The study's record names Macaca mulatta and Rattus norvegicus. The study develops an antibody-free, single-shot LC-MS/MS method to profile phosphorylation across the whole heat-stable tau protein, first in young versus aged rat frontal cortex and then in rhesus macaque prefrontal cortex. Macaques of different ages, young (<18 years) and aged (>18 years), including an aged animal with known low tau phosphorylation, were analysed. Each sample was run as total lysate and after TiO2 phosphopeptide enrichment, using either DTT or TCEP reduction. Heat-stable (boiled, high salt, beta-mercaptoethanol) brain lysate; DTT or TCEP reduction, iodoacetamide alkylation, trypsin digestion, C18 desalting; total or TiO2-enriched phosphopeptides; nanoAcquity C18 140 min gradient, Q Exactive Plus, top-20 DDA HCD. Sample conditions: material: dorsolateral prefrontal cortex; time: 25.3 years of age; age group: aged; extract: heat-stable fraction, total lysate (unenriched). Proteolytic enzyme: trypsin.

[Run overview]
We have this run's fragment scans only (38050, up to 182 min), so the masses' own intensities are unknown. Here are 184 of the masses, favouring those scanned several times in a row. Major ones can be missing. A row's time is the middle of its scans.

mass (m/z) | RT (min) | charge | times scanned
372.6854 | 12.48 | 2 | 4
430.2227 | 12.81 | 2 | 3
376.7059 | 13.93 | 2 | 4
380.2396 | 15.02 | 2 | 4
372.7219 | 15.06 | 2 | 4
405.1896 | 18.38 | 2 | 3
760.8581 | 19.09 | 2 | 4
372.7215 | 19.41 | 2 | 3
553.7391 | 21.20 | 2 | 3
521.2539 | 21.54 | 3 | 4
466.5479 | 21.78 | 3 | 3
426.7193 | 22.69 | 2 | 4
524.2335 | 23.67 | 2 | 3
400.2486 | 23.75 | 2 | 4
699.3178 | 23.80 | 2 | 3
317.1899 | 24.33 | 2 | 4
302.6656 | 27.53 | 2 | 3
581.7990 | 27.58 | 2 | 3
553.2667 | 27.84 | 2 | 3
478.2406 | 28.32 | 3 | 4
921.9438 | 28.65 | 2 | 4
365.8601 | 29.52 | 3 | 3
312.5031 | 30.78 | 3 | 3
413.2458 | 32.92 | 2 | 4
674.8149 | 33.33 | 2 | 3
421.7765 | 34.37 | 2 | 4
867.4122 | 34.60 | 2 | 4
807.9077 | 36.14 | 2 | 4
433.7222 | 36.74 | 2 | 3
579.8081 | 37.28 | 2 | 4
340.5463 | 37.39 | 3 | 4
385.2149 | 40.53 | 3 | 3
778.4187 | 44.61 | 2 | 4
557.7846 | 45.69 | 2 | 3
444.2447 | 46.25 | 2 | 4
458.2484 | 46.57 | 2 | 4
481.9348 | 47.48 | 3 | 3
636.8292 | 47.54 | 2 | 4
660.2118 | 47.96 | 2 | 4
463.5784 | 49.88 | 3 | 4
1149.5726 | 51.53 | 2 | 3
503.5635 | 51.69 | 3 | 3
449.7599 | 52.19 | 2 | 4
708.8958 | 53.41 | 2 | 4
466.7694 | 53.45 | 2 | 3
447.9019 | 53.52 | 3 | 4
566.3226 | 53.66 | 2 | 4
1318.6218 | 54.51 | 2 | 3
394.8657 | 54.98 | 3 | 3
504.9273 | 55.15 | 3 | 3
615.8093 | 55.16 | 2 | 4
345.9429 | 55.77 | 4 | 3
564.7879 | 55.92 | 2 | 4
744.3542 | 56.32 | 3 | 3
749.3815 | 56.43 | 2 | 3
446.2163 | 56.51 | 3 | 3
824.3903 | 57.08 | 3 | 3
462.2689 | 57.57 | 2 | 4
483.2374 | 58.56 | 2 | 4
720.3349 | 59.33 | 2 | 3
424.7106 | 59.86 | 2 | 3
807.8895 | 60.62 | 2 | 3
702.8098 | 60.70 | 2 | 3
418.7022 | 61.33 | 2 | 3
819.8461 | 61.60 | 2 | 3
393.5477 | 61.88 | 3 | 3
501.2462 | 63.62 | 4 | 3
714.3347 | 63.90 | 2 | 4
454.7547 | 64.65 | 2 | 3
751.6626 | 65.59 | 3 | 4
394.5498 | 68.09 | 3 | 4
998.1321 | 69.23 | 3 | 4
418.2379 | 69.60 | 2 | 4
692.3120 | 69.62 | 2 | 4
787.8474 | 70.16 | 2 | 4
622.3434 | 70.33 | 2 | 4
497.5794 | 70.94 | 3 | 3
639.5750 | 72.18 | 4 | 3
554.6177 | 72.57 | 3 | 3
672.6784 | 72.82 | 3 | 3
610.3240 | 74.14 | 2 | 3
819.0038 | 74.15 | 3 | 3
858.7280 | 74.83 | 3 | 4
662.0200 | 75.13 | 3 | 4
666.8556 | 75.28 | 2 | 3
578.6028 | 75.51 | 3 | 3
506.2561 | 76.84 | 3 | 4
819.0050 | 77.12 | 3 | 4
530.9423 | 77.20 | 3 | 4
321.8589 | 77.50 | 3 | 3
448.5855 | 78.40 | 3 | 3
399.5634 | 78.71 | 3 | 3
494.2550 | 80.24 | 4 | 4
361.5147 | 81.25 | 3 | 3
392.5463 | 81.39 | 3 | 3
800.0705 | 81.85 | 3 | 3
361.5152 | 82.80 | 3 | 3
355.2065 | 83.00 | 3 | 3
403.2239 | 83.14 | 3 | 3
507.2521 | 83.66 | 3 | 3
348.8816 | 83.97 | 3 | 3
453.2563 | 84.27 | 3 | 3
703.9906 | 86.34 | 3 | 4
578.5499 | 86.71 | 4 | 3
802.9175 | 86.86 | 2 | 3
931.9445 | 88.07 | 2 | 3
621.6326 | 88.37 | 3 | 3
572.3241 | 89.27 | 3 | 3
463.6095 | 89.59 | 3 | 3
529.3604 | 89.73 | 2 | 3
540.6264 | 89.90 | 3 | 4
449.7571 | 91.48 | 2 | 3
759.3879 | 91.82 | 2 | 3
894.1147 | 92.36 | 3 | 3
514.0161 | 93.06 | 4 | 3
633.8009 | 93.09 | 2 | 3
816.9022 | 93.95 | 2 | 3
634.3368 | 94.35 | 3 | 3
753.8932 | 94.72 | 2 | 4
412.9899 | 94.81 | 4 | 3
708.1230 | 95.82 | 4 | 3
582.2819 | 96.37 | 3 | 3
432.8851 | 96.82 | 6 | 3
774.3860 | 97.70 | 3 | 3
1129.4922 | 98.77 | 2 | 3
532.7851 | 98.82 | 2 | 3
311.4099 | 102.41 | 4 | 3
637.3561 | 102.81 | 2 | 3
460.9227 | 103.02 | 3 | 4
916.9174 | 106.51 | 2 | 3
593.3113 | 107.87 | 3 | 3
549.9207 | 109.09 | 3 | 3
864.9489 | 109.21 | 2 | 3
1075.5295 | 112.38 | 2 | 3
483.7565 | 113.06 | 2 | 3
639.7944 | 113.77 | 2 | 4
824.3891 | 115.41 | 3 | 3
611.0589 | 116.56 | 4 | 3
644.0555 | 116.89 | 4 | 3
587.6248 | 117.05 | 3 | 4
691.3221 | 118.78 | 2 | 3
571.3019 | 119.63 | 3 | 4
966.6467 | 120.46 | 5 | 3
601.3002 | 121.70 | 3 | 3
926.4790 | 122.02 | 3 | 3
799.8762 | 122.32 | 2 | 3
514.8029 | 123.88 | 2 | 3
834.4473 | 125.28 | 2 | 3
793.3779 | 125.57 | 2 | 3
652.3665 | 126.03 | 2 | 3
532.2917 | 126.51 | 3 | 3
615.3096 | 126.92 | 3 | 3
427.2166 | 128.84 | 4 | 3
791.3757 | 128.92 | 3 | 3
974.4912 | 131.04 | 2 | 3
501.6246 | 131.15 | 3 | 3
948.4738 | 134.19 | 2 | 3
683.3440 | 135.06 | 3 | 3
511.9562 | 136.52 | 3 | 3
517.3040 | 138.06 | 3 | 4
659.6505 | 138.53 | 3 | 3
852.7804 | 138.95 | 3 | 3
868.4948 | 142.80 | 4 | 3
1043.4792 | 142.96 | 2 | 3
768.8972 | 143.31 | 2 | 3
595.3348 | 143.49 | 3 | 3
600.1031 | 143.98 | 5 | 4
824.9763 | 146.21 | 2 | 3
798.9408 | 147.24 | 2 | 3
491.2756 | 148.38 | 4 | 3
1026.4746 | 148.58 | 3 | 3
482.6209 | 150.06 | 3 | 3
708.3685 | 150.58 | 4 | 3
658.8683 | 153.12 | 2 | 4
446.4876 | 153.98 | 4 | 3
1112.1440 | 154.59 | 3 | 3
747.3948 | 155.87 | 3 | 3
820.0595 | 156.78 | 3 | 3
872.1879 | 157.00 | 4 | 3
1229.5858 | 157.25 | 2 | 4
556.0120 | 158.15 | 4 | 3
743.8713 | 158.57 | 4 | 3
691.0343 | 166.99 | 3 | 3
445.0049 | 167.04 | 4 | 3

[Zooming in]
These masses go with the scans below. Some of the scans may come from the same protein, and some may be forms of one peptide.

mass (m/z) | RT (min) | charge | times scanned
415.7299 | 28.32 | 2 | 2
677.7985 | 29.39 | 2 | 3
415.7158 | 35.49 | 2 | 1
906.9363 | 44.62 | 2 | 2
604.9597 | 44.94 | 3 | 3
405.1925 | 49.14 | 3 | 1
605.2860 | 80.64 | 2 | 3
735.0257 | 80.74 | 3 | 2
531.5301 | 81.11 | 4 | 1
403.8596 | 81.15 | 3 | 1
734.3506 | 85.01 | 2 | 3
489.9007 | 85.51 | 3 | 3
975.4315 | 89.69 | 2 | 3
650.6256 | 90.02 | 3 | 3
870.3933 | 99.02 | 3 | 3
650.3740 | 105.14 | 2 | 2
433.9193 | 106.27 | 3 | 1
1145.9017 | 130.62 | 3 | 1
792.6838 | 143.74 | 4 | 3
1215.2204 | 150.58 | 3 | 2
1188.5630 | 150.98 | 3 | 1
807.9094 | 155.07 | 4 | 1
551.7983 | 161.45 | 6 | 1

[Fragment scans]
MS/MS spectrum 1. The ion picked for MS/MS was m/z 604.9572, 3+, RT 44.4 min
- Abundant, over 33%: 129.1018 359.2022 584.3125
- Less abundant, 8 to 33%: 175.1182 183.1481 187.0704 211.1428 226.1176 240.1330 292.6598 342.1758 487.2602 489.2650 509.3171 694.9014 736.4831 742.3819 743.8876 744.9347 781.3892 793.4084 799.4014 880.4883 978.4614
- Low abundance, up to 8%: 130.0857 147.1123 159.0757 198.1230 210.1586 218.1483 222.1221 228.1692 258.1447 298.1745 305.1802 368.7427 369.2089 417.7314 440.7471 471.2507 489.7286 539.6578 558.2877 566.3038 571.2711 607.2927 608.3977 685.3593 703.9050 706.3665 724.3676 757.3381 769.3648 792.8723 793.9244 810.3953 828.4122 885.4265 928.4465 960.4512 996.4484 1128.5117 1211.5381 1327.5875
Ions assigned:
y5	584.3125
y3	359.2022
y5(2+)	292.6598
b2-H2O	240.1330
y8	799.4014
internal PL-CO	183.1481
internal PQ	226.1176
y8-H2O	781.3892
internal PL	211.1428
y7	742.3819
internal GE	187.0704
y1	175.1182
y3-NH3	342.1758
y4	487.2602
internal PLSASD	571.2711
internal PLS	298.1745
b12	1128.5117
internal SA	159.0757
y6	685.3593
y14-H2O	1327.5875
y16-H2O(2+)	769.3648
b8	828.4122
y9	928.4465
y5-H2O	566.3038
y7-H2O	724.3676
b8-H2O	810.3953
b2	258.1447
b9	885.4265
internal PLSA	369.2089
b13-H2O	1211.5381
internal PQ-CO	198.1230
Suggested sequence: EKPLSASDGEGGTPQPSR [probable]

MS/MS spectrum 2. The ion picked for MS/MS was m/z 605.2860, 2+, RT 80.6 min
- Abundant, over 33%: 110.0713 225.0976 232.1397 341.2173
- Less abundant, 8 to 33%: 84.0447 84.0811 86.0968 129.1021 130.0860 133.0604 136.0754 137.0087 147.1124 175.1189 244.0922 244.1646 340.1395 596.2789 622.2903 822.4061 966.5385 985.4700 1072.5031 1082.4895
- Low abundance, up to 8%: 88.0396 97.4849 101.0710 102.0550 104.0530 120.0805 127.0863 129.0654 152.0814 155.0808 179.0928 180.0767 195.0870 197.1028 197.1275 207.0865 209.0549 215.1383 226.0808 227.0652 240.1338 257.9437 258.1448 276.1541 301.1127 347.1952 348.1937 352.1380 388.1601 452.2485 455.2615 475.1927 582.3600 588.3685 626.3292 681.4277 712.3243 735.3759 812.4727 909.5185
Ions assigned:
Imm-H	110.0713
y2	232.1397
b2	225.0976
y10	1072.5031
y9	985.4700
Imm-L/I	86.0968
y8	822.4061
y6	622.2903
Imm-Y	136.0754
prec-H2O(2+)	596.2789
y1	175.1189
Imm-F	120.0805
y7	735.3759
internal SLG	258.1448
a2	197.1028
Imm-D	88.0396
internal SLG-H2O	240.1338
b3	388.1601
b4	475.1927
b2-H2O	207.0865
Suggested sequence: HSYSLGFADGR [secure]
Looks chimeric with: DQGPMVLQPPK [z=2] - y1 147.1124, b2 244.0922, y2 244.1646, b3 301.1127, y3 341.2173, y5 582.3600, y6 681.4277, y7 812.4727, y8 909.5185, y9 966.5385

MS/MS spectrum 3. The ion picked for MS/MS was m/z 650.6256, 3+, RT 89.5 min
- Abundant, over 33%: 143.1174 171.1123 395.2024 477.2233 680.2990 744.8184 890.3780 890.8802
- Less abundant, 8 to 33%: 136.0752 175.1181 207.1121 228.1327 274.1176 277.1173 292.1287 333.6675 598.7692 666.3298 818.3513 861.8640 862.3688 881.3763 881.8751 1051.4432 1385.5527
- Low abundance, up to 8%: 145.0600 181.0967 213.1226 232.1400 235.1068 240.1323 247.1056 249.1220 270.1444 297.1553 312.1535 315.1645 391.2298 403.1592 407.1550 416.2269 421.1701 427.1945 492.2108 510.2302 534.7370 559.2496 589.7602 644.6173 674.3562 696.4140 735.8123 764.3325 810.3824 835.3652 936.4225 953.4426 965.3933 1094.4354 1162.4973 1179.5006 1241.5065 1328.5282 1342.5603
Ions assigned:
a2	143.1174
y15(2+) M+1	890.8802
y15(2+)	890.3780
y3	395.2024
y8(2+)	477.2233
y11(2+)	680.2990
b2	171.1123
y12(2+)	744.8184
y13(2+)	818.3513
Imm-Y	136.0752
y5	666.3298
b3	228.1327
y1	175.1181
y14(2+) M+1	862.3688
y10(2+)	598.7692
internal FE	277.1173
y15-NH3(2+)	881.8751
y14(2+)	861.8640
y5(2+)	333.6675
internal YQ	292.1287
y9-NH3	1051.4432
y15-H2O(2+)	881.3763
internal SF-CO	207.1121
y7-NH3	835.3652
y9(2+)	534.7370
y4	510.2302
y12-H2O(2+)	735.8123
internal FE-CO	249.1220
y8-NH3	936.4225
internal EYQ	421.1701
y6-NH3	764.3325
internal GS	145.0600
prec-H2O(3+)	644.6173
internal EYQ-H2O	403.1592
y8	953.4426
y11-NH3	1342.5603
y10-NH3	1179.5006
y4-NH3(2+)	247.1056
internal SF	235.1068
b4	315.1645
b4-H2O	297.1553
y2	232.1400
internal YQD	407.1550
y10-H2O(2+)	589.7602
Suggested sequence: GLGSFEYQDTADRDYGR [secure]

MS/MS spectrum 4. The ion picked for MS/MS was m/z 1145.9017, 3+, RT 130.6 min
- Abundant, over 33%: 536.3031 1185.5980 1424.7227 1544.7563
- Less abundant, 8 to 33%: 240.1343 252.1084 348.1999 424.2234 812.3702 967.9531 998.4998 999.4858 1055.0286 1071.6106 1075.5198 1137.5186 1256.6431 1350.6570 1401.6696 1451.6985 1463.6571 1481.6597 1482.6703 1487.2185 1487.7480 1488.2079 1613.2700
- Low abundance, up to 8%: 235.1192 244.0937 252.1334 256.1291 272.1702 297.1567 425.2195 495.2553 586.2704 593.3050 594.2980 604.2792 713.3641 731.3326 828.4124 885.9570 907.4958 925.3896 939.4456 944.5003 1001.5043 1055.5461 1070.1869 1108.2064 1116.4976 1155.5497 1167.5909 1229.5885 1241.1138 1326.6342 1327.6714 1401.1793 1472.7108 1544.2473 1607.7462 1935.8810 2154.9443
Ions assigned:
y11(2+)	536.3031
y31(2+) M+1	1544.7563
y15	1487.7480
y21(2+)	998.4998
y11	1071.6106
y32(3+)	1075.5198
y29(2+)	1451.6985
y27(2+)	1350.6570
y28(2+) M+1	1401.6696
y22(2+)	1055.0286
b3	348.1999
y30(2+)	1487.2185
y31(2+)	1544.2473
y28(2+)	1401.1793
b12	1326.6342
internal EGG	244.0937
y24-NH3(2+)	1167.5909
y17(2+)	828.4124
Suggested sequence: LPHNATTGYEELLPEGGPAEATDGSGALQGGLRR isolated at M+1 [probable]

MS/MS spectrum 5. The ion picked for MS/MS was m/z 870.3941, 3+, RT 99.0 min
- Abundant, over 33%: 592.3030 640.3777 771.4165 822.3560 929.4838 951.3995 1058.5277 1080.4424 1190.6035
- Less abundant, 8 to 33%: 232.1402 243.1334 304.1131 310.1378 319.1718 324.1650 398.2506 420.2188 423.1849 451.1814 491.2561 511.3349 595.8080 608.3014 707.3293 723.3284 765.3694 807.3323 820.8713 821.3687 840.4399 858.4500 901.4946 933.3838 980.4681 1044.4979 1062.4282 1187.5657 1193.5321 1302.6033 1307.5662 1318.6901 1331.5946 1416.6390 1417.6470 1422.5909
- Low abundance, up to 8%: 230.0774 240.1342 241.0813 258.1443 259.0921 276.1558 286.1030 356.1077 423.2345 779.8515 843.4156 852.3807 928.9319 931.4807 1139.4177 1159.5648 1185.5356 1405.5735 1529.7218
Ions assigned:
y10	1080.4424
y9	951.3995
y8	822.3560
b8	929.4838
b5	640.3777
b9	1058.5277
y6	592.3030
b6	771.4165
y7	707.3293
b4	511.3349
y4	420.2188
b11	1302.6033
b7	858.4500
y10-H2O	1062.4282
b12 M+1	1417.6470
b12	1416.6390
y3	319.1718
y11	1193.5321
y5	491.2561
b14-NH3(2+)	821.3687
b10	1187.5657
b13(2+)	765.3694
y9-H2O	933.3838
b7-H2O	840.4399
y2	232.1402
y12	1307.5662
y13	1422.5909
a8	901.4946
b3	398.2506
internal LE	243.1334
internal EE-H2O	241.0813
y13-NH3	1405.5735
internal EE	259.0921
b13	1529.7218
internal DN	230.0774
Suggested sequence: RQILEMSAEEDNLEEDDTATSGR [secure]

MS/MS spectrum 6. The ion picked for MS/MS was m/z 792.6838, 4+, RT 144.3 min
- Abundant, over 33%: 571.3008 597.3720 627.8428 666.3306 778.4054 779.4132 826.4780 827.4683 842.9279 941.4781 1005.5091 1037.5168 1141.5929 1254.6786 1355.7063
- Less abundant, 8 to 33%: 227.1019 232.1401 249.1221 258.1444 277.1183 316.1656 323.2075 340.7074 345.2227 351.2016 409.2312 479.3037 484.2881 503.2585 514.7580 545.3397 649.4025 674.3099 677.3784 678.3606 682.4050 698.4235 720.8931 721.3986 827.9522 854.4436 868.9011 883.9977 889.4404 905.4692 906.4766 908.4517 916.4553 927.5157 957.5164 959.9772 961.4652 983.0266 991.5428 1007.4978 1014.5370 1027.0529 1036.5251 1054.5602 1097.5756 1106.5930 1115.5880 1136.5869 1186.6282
Ions assigned:
y13	1355.7063
b5	597.3720
y9	1005.5091
b7	826.4780
y7	779.4132
y6	666.3306
y3	409.2312
y9(2+)	503.2585
y8	908.4517
b4	484.2881
b8	957.5164
y18(2+)	927.5157
b11	1186.6282
b9	1014.5370
internal PE	227.1019
b6	698.4235
y13(2+)	678.3606
y19-NH3(2+)	983.0266
internal PGPV	351.2016
b10	1115.5880
y19(2+)	991.5428
y20(2+)	1027.0529
y17(2+)	883.9977
b10-H2O	1097.5756
b6-H2O(2+)	340.7074
internal SIG	258.1444
Suggested sequence: RDVLITQMGTAQSIGLKPGPVPELGAEPHR [secure]

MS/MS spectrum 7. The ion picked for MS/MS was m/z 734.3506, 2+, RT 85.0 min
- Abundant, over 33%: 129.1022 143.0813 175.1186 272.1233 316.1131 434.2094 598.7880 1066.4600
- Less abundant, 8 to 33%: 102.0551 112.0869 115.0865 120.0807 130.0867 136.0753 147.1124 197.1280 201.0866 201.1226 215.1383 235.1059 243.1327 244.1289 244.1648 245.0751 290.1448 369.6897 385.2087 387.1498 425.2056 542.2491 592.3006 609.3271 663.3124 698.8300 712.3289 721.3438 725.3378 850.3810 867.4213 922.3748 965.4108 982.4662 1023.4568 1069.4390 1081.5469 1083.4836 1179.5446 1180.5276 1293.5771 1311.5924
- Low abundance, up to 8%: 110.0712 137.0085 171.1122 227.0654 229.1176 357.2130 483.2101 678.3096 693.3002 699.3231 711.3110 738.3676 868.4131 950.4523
Ions assigned:
y6(2+)	434.2094
y1	175.1186
b3	272.1233
b2	143.0813
y9(2+)	598.7880
y8-NH3	1066.4600
a2	115.0865
Imm-E	102.0551
y7-NH3	965.4108
y6	867.4213
y9-NH3	1179.5446
prec-H2O(2+)	725.3378
internal LT	215.1383
Imm-F	120.0807
b11	1293.5771
Imm-R-NH3	112.0869
y6-NH3	850.3810
y4-NH3	592.3006
y4	609.3271
y10(2+)	663.3124
y8	1083.4836
internal AE	201.0866
y11(2+)	698.8300
b4	385.2087
y8(2+)	542.2491
y5-NH3	721.3438
internal LT-H2O	197.1280
y6-H2O(2+)	425.2056
internal DE	245.0751
a3	244.1289
internal EL	243.1327
y5	738.3676
internal DE-H2O	227.0654
y7-NH3(2+)	483.2101
a4	357.2130
Suggested sequence: AAELTDEEFMRR [secure]

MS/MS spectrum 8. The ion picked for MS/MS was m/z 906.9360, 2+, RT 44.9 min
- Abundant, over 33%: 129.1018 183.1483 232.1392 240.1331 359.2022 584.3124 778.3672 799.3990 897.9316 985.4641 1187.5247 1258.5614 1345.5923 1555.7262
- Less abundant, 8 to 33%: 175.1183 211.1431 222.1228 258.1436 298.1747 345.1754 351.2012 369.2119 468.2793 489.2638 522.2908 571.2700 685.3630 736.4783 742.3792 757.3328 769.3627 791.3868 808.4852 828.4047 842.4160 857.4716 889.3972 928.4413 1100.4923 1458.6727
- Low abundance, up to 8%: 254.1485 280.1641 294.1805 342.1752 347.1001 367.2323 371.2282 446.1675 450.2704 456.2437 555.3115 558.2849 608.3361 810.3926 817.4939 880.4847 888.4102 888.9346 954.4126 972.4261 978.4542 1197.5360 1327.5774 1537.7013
Same neutral mass as scan 1, in a different charge state and at about the same time. Recurring here: that scan's b8, y1, y3, y5, y6, y7, y8 and y9.
Ions assigned:
y14	1345.5923
y16(2+)	778.3672
y16	1555.7262
y10	985.4641
y12	1187.5247
y5	584.3124
y13	1258.5614
b2-H2O	240.1331
y3	359.2022
y8	799.3990
internal PL-CO	183.1483
prec-H2O(2+)	897.9316
internal PL	211.1431
y11	1100.4923
internal PLS	298.1747
y16-H2O(2+)	769.3627
y15	1458.6727
internal PLSASD	571.2700
b2	258.1436
b4	468.2793
y1	175.1183
y7	742.3792
internal PLSA	369.2119
y17(2+)	842.4160
b8	828.4047
y6	685.3630
y9	928.4413
y14-H2O	1327.5774
b4-H2O	450.2704
internal PLSAS	456.2437
b6-H2O	608.3361
b8-H2O	810.3926
internal PLS-H2O	280.1641
y3-NH3	342.1752
b5	555.3115
Suggested sequence: EKPLSASDGEGGTPQPSR [secure]

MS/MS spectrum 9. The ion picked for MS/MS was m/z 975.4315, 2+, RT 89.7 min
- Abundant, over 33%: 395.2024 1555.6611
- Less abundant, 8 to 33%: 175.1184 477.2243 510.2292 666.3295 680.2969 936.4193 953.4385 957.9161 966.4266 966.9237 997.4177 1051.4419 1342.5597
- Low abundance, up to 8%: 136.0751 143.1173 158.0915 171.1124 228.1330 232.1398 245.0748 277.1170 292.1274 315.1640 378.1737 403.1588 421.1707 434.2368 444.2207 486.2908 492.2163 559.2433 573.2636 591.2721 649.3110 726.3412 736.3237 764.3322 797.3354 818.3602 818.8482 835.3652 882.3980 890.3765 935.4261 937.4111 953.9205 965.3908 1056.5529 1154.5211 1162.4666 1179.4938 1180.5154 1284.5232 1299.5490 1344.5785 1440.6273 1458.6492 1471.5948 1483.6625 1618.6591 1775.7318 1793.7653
Same neutral mass as scan 3, at another charge and at about the same time. Recurring here: that scan's y3, y4, y5, y8, y8(2+), y11(2+), y13(2+) and y15(2+).
Ions assigned:
y3	395.2024
b14	1555.6611
y5	666.3295
y8	953.4385
prec-NH3(2+)	966.9237
y1	175.1184
y4	510.2292
y8(2+)	477.2243
y11(2+)	680.2969
prec-H2O(2+)	966.4266
y11-NH3	1342.5597
y8-NH3	936.4193
y9-NH3	1051.4419
b9	997.4177
y8-H2O	935.4261
b12	1284.5232
y10-NH3	1179.4938
a2	143.1173
b16	1775.7318
y12-NH3	1471.5948
internal FE	277.1170
y15(2+)	890.3765
b2	171.1124
y2	232.1398
Imm-Y	136.0751
y4-H2O	492.2163
y7-NH3	835.3652
b7-H2O	736.3237
y1-NH3	158.0915
y6-NH3	764.3322
internal YQ	292.1274
b5-H2O	444.2207
b3	228.1330
internal EYQ	421.1707
y13-NH3	1618.6591
b6-H2O	573.2636
b8	882.3980
b6	591.2721
internal EYQ-H2O	403.1588
y13(2+)	818.3602
b13	1440.6273
b4	315.1640
y3-NH3	378.1737
Suggested sequence: GLGSFEYQDTADRDYGR [secure]

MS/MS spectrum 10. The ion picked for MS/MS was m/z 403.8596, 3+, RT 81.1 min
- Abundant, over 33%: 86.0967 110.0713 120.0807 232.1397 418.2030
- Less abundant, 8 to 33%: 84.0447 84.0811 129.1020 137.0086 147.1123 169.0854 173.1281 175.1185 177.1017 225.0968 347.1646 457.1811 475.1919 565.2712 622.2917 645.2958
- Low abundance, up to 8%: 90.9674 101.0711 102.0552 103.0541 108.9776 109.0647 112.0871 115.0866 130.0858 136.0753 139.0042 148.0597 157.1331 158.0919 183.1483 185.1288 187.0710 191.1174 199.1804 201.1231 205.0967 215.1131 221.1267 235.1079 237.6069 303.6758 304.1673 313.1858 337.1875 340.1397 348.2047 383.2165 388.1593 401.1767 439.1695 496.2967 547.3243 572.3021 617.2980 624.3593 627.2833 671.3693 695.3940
Same neutral mass as scan 2, in a different charge state. Recurring here: scan 2's b2, b3, b4, y1, y2 and y6.
Ions assigned:
Imm-F	120.0807
Imm-H	110.0713
Imm-L/I	86.0967
y2	232.1397
y4	418.2030
y3	347.1646
y6	622.2917
b4-H2O	457.1811
b4	475.1919
internal GF-CO	177.1017
y1	175.1185
b2	225.0968
b6	645.2958
y5	565.2712
internal SL-CO	173.1281
y1-NH3	158.0919
b6-H2O	627.2833
Imm-Y	136.0753
internal GF	205.0967
b3	388.1593
y2-NH3	215.1131
internal SL	201.1231
Imm-R-NH3	112.0871
a6	617.2980
internal AD	187.0710
y4-NH3	401.1767
Suggested sequence: HSYSLGFADGR [secure]

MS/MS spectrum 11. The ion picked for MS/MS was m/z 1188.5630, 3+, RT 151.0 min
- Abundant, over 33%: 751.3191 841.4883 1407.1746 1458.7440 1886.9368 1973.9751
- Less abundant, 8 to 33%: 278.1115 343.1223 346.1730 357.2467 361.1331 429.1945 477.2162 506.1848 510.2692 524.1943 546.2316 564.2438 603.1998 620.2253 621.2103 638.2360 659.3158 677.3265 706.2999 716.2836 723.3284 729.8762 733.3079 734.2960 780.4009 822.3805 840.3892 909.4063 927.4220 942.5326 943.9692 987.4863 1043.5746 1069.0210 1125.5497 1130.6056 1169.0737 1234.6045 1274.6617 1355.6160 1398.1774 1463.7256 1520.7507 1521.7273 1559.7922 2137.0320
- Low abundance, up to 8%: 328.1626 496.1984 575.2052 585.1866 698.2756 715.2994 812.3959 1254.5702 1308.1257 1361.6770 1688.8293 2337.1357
Ions assigned:
y27(2+)	1407.1746
y15	1458.7440
y19	1886.9368
y8	841.4883
b7	751.3191
y20	1973.9751
b7-NH3	734.2960
y16	1559.7922
b6-NH3	621.2103
y21	2137.0320
b4-H2O	343.1223
y19(2+)	943.9692
y15(2+)	729.8762
b7-H2O	733.3079
b5-H2O	506.1848
b4	361.1331
internal PTFMSL	677.3265
b6	638.2360
internal PTFMS	564.2438
y20(2+)	987.4863
internal PTET	429.1945
y9	942.5326
y28(2+)	1463.7256
internal PTF	346.1730
internal YN	278.1115
y23(2+)	1169.0737
b5	524.1943
y27-H2O(2+)	1398.1774
y11	1130.6056
b6-H2O	620.2253
y16(2+)	780.4009
y29(2+)	1520.7507
y13	1274.6617
y10	1043.5746
internal PTFM	477.2162
a7	723.3284
y24(2+)	1234.6045
y3	357.2467
y21(2+)	1069.0210
y22(2+)	1125.5497
internal PTF-H2O	328.1626
y25(2+)	1308.1257
a5	496.1984
y14	1361.6770
y23	2337.1357
y17	1688.8293
Suggested sequence: SGSEYNLPTFMSLYSPTETPSGSSTTPSSGRPLK [secure]

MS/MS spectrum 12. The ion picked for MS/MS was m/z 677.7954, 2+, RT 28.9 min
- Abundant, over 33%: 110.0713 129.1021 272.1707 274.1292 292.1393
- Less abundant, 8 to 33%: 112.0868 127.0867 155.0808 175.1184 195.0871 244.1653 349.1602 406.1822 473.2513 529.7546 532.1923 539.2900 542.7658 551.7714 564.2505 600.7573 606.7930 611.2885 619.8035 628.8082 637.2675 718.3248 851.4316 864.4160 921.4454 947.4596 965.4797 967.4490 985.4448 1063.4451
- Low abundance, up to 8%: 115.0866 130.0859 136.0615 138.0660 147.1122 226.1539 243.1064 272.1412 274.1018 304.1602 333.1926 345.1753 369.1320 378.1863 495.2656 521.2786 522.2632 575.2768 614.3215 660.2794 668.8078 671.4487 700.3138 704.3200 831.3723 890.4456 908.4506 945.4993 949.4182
Ions assigned:
y2	272.1707
b3-H2O	274.1292
Imm-H	110.0713
b3	292.1393
y10-H3PO4	965.4797
prec-H3PO4(2+)	628.8082
b11-H3PO4	985.4448
y1	175.1184
b5	406.1822
b4	349.1602
a2	127.0867
internal HG	195.0871
y11-H3PO4(2+)	551.7714
b8	718.3248
y10	1063.4451
y5-H3PO4	539.2900
y5	637.2675
y11(2+)	600.7573
b2	155.0808
y8-H3PO4	851.4316
Imm-R-NH3	112.0868
a5	378.1863
b8-H2O	700.3138
y8	949.4182
y9-H3PO4	908.4506
Suggested sequence: GPHGGPSQPTS(ph)PR [probable]

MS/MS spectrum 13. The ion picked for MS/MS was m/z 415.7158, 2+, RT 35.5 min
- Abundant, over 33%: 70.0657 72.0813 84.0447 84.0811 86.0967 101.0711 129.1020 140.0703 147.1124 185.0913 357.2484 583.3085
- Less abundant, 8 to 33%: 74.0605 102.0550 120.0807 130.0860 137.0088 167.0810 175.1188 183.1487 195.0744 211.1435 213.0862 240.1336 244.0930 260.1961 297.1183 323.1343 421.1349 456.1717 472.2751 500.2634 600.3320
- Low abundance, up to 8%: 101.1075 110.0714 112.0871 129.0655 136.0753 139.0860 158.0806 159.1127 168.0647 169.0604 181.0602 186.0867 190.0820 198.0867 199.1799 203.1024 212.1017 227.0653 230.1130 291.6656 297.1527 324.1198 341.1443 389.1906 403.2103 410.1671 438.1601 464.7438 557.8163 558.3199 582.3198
Ions assigned:
y3	357.2484
y1-H2O	129.1020
Imm-K-NH3	84.0811
y1	147.1124
Imm-Q	101.0711
Imm-E-H2O	84.0447
Imm-L/I	86.0967
Imm-P	70.0657
y5-NH3	583.3085
y1-NH3	130.0860
b2-H2O	213.0862
y4	472.2751
y2	260.1961
a1	102.0550
y5	600.3320
Imm-T	74.0605
b4-H2O	456.1717
b3-H2O	341.1443
a2	203.1024
y5-H2O	582.3198
y5-H2O(2+)	291.6656
Imm-K	101.1075
Suggested sequence: ETQDPLK [secure]

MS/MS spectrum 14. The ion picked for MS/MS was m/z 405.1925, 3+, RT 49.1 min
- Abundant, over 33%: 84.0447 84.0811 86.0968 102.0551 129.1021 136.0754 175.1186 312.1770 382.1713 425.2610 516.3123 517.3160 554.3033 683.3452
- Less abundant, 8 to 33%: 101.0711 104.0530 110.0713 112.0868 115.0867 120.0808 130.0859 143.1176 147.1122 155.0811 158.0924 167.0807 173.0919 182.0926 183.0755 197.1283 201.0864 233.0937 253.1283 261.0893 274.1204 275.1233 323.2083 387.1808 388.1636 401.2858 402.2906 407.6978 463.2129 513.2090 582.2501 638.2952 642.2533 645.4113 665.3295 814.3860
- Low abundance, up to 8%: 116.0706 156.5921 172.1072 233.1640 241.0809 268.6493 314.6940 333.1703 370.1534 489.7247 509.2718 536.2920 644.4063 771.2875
Ions assigned:
y1	175.1186
Imm-E	102.0551
Imm-L/I	86.0968
Imm-E-H2O	84.0447
y4	554.3033
y3	425.2610
y2	312.1770
y5	683.3452
b4-H2O	382.1713
Imm-M	104.0530
Imm-H	110.0713
internal AE	201.0864
internal AE-CO	173.0919
y7-H2O(2+)	463.2129
y6	814.3860
y5-H2O	665.3295
b5-H2O	513.2090
Imm-R-NH3	112.0868
y6(2+)	407.6978
b6-H2O	642.2533
b2-H2O	182.0926
y1-NH3	158.0924
internal EM-CO	233.0937
internal EM	261.0893
b2-NH3	183.0755
b3-H2O	253.1283
a1	101.0711
y2(2+)	156.5921
y4-H2O	536.2920
a2	172.1072
y5-H2O(2+)	333.1703
y4-H2O(2+)	268.6493
Suggested sequence: QAAEMEELHR [secure]

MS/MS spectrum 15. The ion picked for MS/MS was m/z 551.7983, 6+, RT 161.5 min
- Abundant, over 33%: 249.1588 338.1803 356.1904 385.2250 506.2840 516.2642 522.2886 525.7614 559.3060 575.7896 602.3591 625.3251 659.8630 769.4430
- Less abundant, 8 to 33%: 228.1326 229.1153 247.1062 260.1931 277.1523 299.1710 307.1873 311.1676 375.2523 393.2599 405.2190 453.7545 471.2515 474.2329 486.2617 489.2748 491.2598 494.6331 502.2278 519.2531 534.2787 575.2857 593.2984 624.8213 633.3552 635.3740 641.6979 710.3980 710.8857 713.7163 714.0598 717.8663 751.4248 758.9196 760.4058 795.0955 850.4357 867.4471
Ions assigned:
a2	249.1588
y6(2+)	385.2250
y6	769.4430
y10(2+)	602.3591
y11(2+)	659.8630
y13(3+)	506.2840
internal LGQG	356.1904
y4	559.3060
y12(2+)	710.3980
b7	760.4058
y7(2+)	453.7545
a5	491.2598
y18(3+)	713.7163
y16(3+)	641.6979
b5-NH3	502.2278
b2	277.1523
y13(2+)	758.9196
internal LGQ	299.1710
b5	519.2531
y8(2+)	489.2748
internal TDLR	486.2617
internal DL	229.1153
Suggested sequence: YLGQGLQYGSVTDLRHPTDLLAHPLPMRR isolated at M+1 [probable]

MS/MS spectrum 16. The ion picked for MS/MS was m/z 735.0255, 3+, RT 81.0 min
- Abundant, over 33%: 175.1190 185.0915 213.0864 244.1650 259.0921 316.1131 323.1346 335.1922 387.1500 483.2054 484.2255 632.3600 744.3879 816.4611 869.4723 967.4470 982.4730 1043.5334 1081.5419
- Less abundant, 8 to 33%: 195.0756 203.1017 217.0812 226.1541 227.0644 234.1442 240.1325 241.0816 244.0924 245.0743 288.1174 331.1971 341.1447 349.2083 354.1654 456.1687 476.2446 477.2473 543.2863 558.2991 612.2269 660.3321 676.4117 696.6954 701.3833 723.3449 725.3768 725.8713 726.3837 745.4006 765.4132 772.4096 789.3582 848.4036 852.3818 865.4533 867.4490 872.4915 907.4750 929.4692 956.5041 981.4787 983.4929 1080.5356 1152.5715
Ions assigned:
y6	632.3600
y9-H3PO4	869.4723
y11-H3PO4	1043.5334
y16-H3PO4(2+)	816.4611
y9	967.4470
y3	335.1922
b2-H2O	213.0864
y9(2+)	484.2255
y2	234.1442
b4-H2O	456.1687
y16(2+)	865.4533
b3-H2O	341.1447
y10-H3PO4	956.5041
y8-H2O	852.3818
y7-H3PO4	701.3833
a2	203.1017
internal PLKLHS	676.4117
Suggested sequence: ETQDPLKLHSSPAS(ph)PSLTSK [probable]

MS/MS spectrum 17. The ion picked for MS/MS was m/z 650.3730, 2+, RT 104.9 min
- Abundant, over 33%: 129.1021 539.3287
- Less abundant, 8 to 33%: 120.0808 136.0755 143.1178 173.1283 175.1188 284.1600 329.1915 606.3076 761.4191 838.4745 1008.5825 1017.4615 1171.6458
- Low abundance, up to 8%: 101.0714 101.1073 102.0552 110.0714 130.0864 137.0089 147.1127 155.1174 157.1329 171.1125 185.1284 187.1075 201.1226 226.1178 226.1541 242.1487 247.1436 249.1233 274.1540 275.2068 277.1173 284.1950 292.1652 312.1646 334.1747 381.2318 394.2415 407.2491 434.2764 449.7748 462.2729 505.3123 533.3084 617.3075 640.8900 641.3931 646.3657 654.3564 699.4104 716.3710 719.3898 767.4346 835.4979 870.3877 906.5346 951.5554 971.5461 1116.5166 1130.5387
Ions assigned:
y5	539.3287
y10	1008.5825
y8	838.4745
y3	329.1915
b7	761.4191
y11	1171.6458
Imm-Y	136.0755
y1	175.1188
internal GL-CO	143.1178
internal GL	171.1125
y3-NH3	312.1646
y7	767.4346
y6	654.3564
internal LA-CO	157.1329
internal LA	185.1284
a4	434.2764
b4	462.2729
b5	533.3084
a1	101.1073
b9	971.5461
a5	505.3123
b2	292.1652
y9	951.5554
internal GLA	242.1487
internal YGL	334.1747
b2-H2O	274.1540
Suggested sequence: KYGLALDPIPGR [secure]

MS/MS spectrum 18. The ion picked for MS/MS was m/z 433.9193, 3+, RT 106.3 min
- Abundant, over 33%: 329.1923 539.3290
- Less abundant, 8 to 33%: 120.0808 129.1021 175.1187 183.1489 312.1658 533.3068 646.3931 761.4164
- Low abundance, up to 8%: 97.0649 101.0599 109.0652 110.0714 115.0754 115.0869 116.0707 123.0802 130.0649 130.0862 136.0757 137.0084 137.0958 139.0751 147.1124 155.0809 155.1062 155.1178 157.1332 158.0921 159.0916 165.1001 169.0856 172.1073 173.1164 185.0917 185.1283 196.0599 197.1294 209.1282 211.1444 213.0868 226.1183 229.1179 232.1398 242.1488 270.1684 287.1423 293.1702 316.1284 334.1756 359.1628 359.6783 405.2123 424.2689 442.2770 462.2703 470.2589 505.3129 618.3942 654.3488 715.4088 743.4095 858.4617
Same neutral mass as scan 17, in a different charge state. The peaks in common include scan 17's b4, b5, b7, y1, y3 and y5.
Ions assigned:
y3	329.1923
y5	539.3290
b7	761.4164
y1	175.1187
b5	533.3068
internal PI-CO	183.1489
b6	646.3931
y3-NH3	312.1658
internal PI	211.1444
a5	505.3129
y3(2+)	165.1001
b4	462.2703
Imm-Y	136.0757
y5(2+)	270.1684
internal YGL	334.1756
y2	232.1398
internal DP-CO	185.0917
internal LD	229.1179
y4	442.2770
internal GLA	242.1488
internal YGLA	405.2123
b7-H2O	743.4095
y1-NH3	158.0921
internal LA-CO	157.1332
internal LA	185.1283
internal DP	213.0868
y4-H2O	424.2689
internal PG	155.0809
a6	618.3942
Suggested sequence: KYGLALDPIPGR [secure]

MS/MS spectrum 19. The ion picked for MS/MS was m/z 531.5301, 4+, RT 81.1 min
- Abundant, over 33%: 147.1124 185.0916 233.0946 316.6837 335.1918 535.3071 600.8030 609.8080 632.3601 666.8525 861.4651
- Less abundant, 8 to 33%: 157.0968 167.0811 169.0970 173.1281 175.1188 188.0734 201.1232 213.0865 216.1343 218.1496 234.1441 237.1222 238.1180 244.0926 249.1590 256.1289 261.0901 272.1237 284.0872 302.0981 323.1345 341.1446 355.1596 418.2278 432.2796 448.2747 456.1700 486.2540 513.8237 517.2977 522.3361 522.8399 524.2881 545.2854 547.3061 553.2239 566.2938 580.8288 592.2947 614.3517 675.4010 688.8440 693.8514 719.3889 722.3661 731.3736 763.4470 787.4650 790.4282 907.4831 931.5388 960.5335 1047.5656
Against scan 16, the neutral mass is about 79.96 Da lighter. Shared peaks include scan 16's y2, y3 and y6.
Ions assigned:
y6	632.3601
y5	535.3071
y6(2+)	316.6837
y3	335.1918
b11-H2O(2+)	609.8080
y1	147.1124
internal SP	185.0916
y4	448.2747
y2	234.1441
y8	790.4282
y7	719.3889
b4-H2O	456.1700
internal SL	201.1232
b3-H2O	341.1446
y5-H2O	517.2977
internal SPA	256.1289
internal SP-CO	157.0968
y6-H2O	614.3517
b2-H2O	213.0865
b8-H2O	907.4831
internal QD	244.0926
b5-H2O	553.2239
internal SL-CO	173.1281
b10-H2O(2+)	566.2938
internal SPA-H2O	238.1180
internal SP-H2O	167.0811
internal SSP	272.1237
internal PA	169.0970
internal PSLTS	486.2540
b13-H2O(2+)	693.8514
y2-H2O	216.1343
Suggested sequence: ETQDPLKLHSSPASPSLTSK [probable]

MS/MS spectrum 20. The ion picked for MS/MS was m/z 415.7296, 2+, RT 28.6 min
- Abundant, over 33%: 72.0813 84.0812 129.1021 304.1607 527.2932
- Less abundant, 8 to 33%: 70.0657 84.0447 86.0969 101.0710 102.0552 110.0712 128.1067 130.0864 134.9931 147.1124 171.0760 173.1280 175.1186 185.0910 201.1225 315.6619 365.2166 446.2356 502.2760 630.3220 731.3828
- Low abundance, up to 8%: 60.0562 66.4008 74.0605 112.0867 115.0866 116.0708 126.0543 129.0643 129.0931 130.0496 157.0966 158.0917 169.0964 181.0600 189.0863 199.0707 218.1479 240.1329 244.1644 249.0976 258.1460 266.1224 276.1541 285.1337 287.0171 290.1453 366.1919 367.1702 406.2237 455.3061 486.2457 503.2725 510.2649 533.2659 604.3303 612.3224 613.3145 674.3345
Ions assigned:
Imm-V	72.0813
Imm-K-NH3	84.0812
y1-H2O	129.1021
a2	173.1280
y1	147.1124
y4	502.2760
y1-NH3	130.0864
y6	731.3828
Imm-Q-NH3	84.0447
b2	201.1225
Imm-Q	101.0710
Imm-H	110.0712
y3	365.2166
b5	613.3145
y6(2+)	366.1919
internal TQH	367.1702
Imm-T	74.0605
y2	218.1479
Suggested sequence: VTQHFAK [secure]

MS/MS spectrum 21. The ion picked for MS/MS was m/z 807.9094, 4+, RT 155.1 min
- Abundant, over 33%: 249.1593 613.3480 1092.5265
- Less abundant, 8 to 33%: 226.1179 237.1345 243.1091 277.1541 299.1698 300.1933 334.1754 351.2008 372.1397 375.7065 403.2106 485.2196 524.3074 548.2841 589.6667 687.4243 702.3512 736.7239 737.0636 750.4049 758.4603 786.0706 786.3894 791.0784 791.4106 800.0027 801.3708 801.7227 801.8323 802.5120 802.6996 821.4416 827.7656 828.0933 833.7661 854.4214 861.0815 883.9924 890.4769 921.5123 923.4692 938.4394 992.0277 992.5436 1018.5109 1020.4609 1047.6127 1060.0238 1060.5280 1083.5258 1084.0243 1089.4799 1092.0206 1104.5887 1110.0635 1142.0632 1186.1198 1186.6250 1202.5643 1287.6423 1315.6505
Ions assigned:
y5	613.3480
a2	249.1593
y21-H3PO4(2+) M+1	1186.6250
b2	277.1541
y20-H3PO4(2+)	1104.5887
y15(2+)	883.9924
y21-H3PO4(2+)	1186.1198
y6	750.4049
y15(3+)	589.6667
y7	821.4416
internal GQG	243.1091
internal LGQ	299.1698
y9	1047.6127
y3	403.2106
y17(2+)	992.0277
b3	334.1754
y6(2+)	375.7065
y9(2+)	524.3074
Suggested sequence: YLGQGLQYGS(ph)VTDLRHPTDLLAHPLPMR [probable]

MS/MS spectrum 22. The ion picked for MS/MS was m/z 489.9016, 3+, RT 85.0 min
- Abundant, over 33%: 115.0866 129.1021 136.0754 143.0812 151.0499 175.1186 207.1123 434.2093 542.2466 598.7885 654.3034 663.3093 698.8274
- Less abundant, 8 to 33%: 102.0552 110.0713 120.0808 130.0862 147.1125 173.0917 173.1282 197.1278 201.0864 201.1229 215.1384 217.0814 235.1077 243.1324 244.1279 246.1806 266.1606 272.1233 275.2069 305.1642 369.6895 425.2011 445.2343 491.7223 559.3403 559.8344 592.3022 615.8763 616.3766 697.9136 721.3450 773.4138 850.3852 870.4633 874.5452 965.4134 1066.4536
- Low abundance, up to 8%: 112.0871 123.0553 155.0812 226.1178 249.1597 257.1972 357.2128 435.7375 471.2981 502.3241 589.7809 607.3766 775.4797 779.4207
Same neutral mass as scan 7, at another charge and at about the same time. Shared peaks include scan 7's b2, b3, y1, y6(2+), y8(2+), y9(2+), y10(2+) and y11(2+).
Ions assigned:
y9(2+)	598.7885
y10(2+)	663.3093
a2	115.0866
y6(2+)	434.2093
y8(2+)	542.2466
b2	143.0812
y10-H2O(2+)	654.3034
y1	175.1186
y11(2+)	698.8274
Imm-E	102.0552
internal LT	215.1384
y7(2+)	491.7223
internal LT-H2O	197.1278
b3	272.1233
internal AE-CO	173.0917
Imm-F	120.0808
internal AE	201.0864
y4-NH3	592.3022
y5(2+)	369.6895
y5-NH3	721.3450
y8-NH3	1066.4536
y4(2+)	305.1642
y7-NH3	965.4134
internal TD	217.0814
internal EL	243.1324
y6-NH3	850.3852
y6-H2O(2+)	425.2011
a3	244.1279
y3-NH3	445.2343
y9-H2O(2+)	589.7809
Imm-R-NH3	112.0871
Suggested sequence: AAELTDEEFMRR [secure]

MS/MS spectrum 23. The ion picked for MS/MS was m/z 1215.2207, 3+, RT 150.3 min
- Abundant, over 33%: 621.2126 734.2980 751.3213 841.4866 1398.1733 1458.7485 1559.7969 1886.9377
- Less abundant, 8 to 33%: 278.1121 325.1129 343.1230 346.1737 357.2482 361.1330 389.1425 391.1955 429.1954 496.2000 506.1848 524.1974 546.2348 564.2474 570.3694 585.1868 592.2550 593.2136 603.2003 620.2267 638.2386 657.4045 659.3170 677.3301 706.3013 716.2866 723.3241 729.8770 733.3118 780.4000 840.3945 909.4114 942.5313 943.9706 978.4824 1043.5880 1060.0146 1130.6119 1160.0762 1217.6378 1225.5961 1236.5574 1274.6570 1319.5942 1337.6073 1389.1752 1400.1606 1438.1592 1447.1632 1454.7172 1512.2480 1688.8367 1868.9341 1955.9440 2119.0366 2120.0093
Against scan 11, this peptide measures about 79.97 Da heavier. The peaks in common include that scan's y13, y15, y15(2+), y16, y16(2+), y17, y19 and y19(2+). Shifted by that mass, divided by the ion's charge: scan 11's y27(2+) to 1447.1632.
Ions assigned:
y27-H3PO4(2+)	1398.1733
y8	841.4866
y15	1458.7485
b7	751.3213
y19	1886.9377
y16	1559.7969
b7-NH3	734.2980
b6-NH3	621.2126
b4-H2O	343.1230
y27(2+)	1447.1632
y15(2+)	729.8770
b7-H2O	733.3118
b5-H2O	506.1848
y9	942.5313
y21-H3PO4	2119.0366
internal YN	278.1121
b4	361.1330
y16(2+)	780.4000
y20-H3PO4	1955.9440
y19(2+)	943.9706
b6	638.2386
y11	1130.6119
y13	1274.6570
y3	357.2482
b6-H2O	620.2267
y23-H3PO4(2+)	1160.0762
y21-H3PO4(2+)	1060.0146
y28-H3PO4(2+)	1454.7172
b5	524.1974
internal PTFMS	564.2474
internal PTF	346.1737
y10	1043.5880
a5	496.2000
internal PTET	429.1954
y5	570.3694
internal PTFMSL	677.3301
a7	723.3241
y27-H2O(2+)	1438.1592
y19-H2O	1868.9341
y6	657.4045
y17	1688.8367
y24-H3PO4(2+)	1225.5961
y12	1217.6378
y20-H3PO4(2+)	978.4824
internal YNL	391.1955
Suggested sequence: SGSEYNLPTFMSLYS(ph)PTETPSGSSTTPSSGRPLK [secure]

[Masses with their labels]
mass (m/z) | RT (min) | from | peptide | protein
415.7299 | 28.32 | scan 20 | VTQHFAK | BSN
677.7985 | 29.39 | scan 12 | GPHGGPSQPTS(ph)PR | BSN
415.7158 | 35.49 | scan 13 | ETQDPLK | BSN
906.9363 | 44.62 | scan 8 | EKPLSASDGEGGTPQPSR | BSN
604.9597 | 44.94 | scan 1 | EKPLSASDGEGGTPQPSR | BSN
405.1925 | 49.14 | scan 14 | QAAEMEELHR | BSN (or a close relative)
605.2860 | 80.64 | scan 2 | HSYSLGFADGR | BSN
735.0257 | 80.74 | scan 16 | ETQDPLKLHSSPAS(ph)PSLTSK | BSN
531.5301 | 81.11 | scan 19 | ETQDPLKLHSSPASPSLTSK | BSN
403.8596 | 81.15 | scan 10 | HSYSLGFADGR | BSN
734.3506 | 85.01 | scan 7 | AAELTDEEFMRR | BSN
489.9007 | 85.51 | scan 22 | AAELTDEEFMRR | BSN
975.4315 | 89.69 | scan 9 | GLGSFEYQDTADRDYGR | BSN
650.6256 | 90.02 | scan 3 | GLGSFEYQDTADRDYGR | BSN
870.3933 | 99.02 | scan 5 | RQILEMSAEEDNLEEDDTATSGR | BSN
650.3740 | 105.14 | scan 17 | KYGLALDPIPGR | BSN
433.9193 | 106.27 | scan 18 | KYGLALDPIPGR | BSN
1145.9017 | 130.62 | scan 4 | LPHNATTGYEELLPEGGPAEATDGSGALQGGLRR isolated at M+1 | BSN
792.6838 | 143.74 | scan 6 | RDVLITQMGTAQSIGLKPGPVPELGAEPHR | BSN
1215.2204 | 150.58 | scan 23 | SGSEYNLPTFMSLYS(ph)PTETPSGSSTTPSSGRPLK | BSN
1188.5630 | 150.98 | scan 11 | SGSEYNLPTFMSLYSPTETPSGSSTTPSSGRPLK | BSN
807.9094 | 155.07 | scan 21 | YLGQGLQYGS(ph)VTDLRHPTDLLAHPLPMR | BSN
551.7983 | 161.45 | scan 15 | YLGQGLQYGSVTDLRHPTDLLAHPLPMRR isolated at M+1 | BSN

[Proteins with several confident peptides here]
- Scans 1, 2, 3, 4, 5, 6, 7, 8, 9, 10, 11, 12, 13, 14, 15, 16, 17, 18, 19, 20, 21, 22 and 23: 16 peptides of Bassoon presynaptic cytomatrix protein (BSN, F7G7A7). These scans cover residues 614-647, 677-710, 891-900, 929-962, 990-1019, 1122-1148, 1231-1248, 1475-1486, 1596-1625 and 1803-1842 of its 3722 residues. 1 of the peptides could also come from a close relative.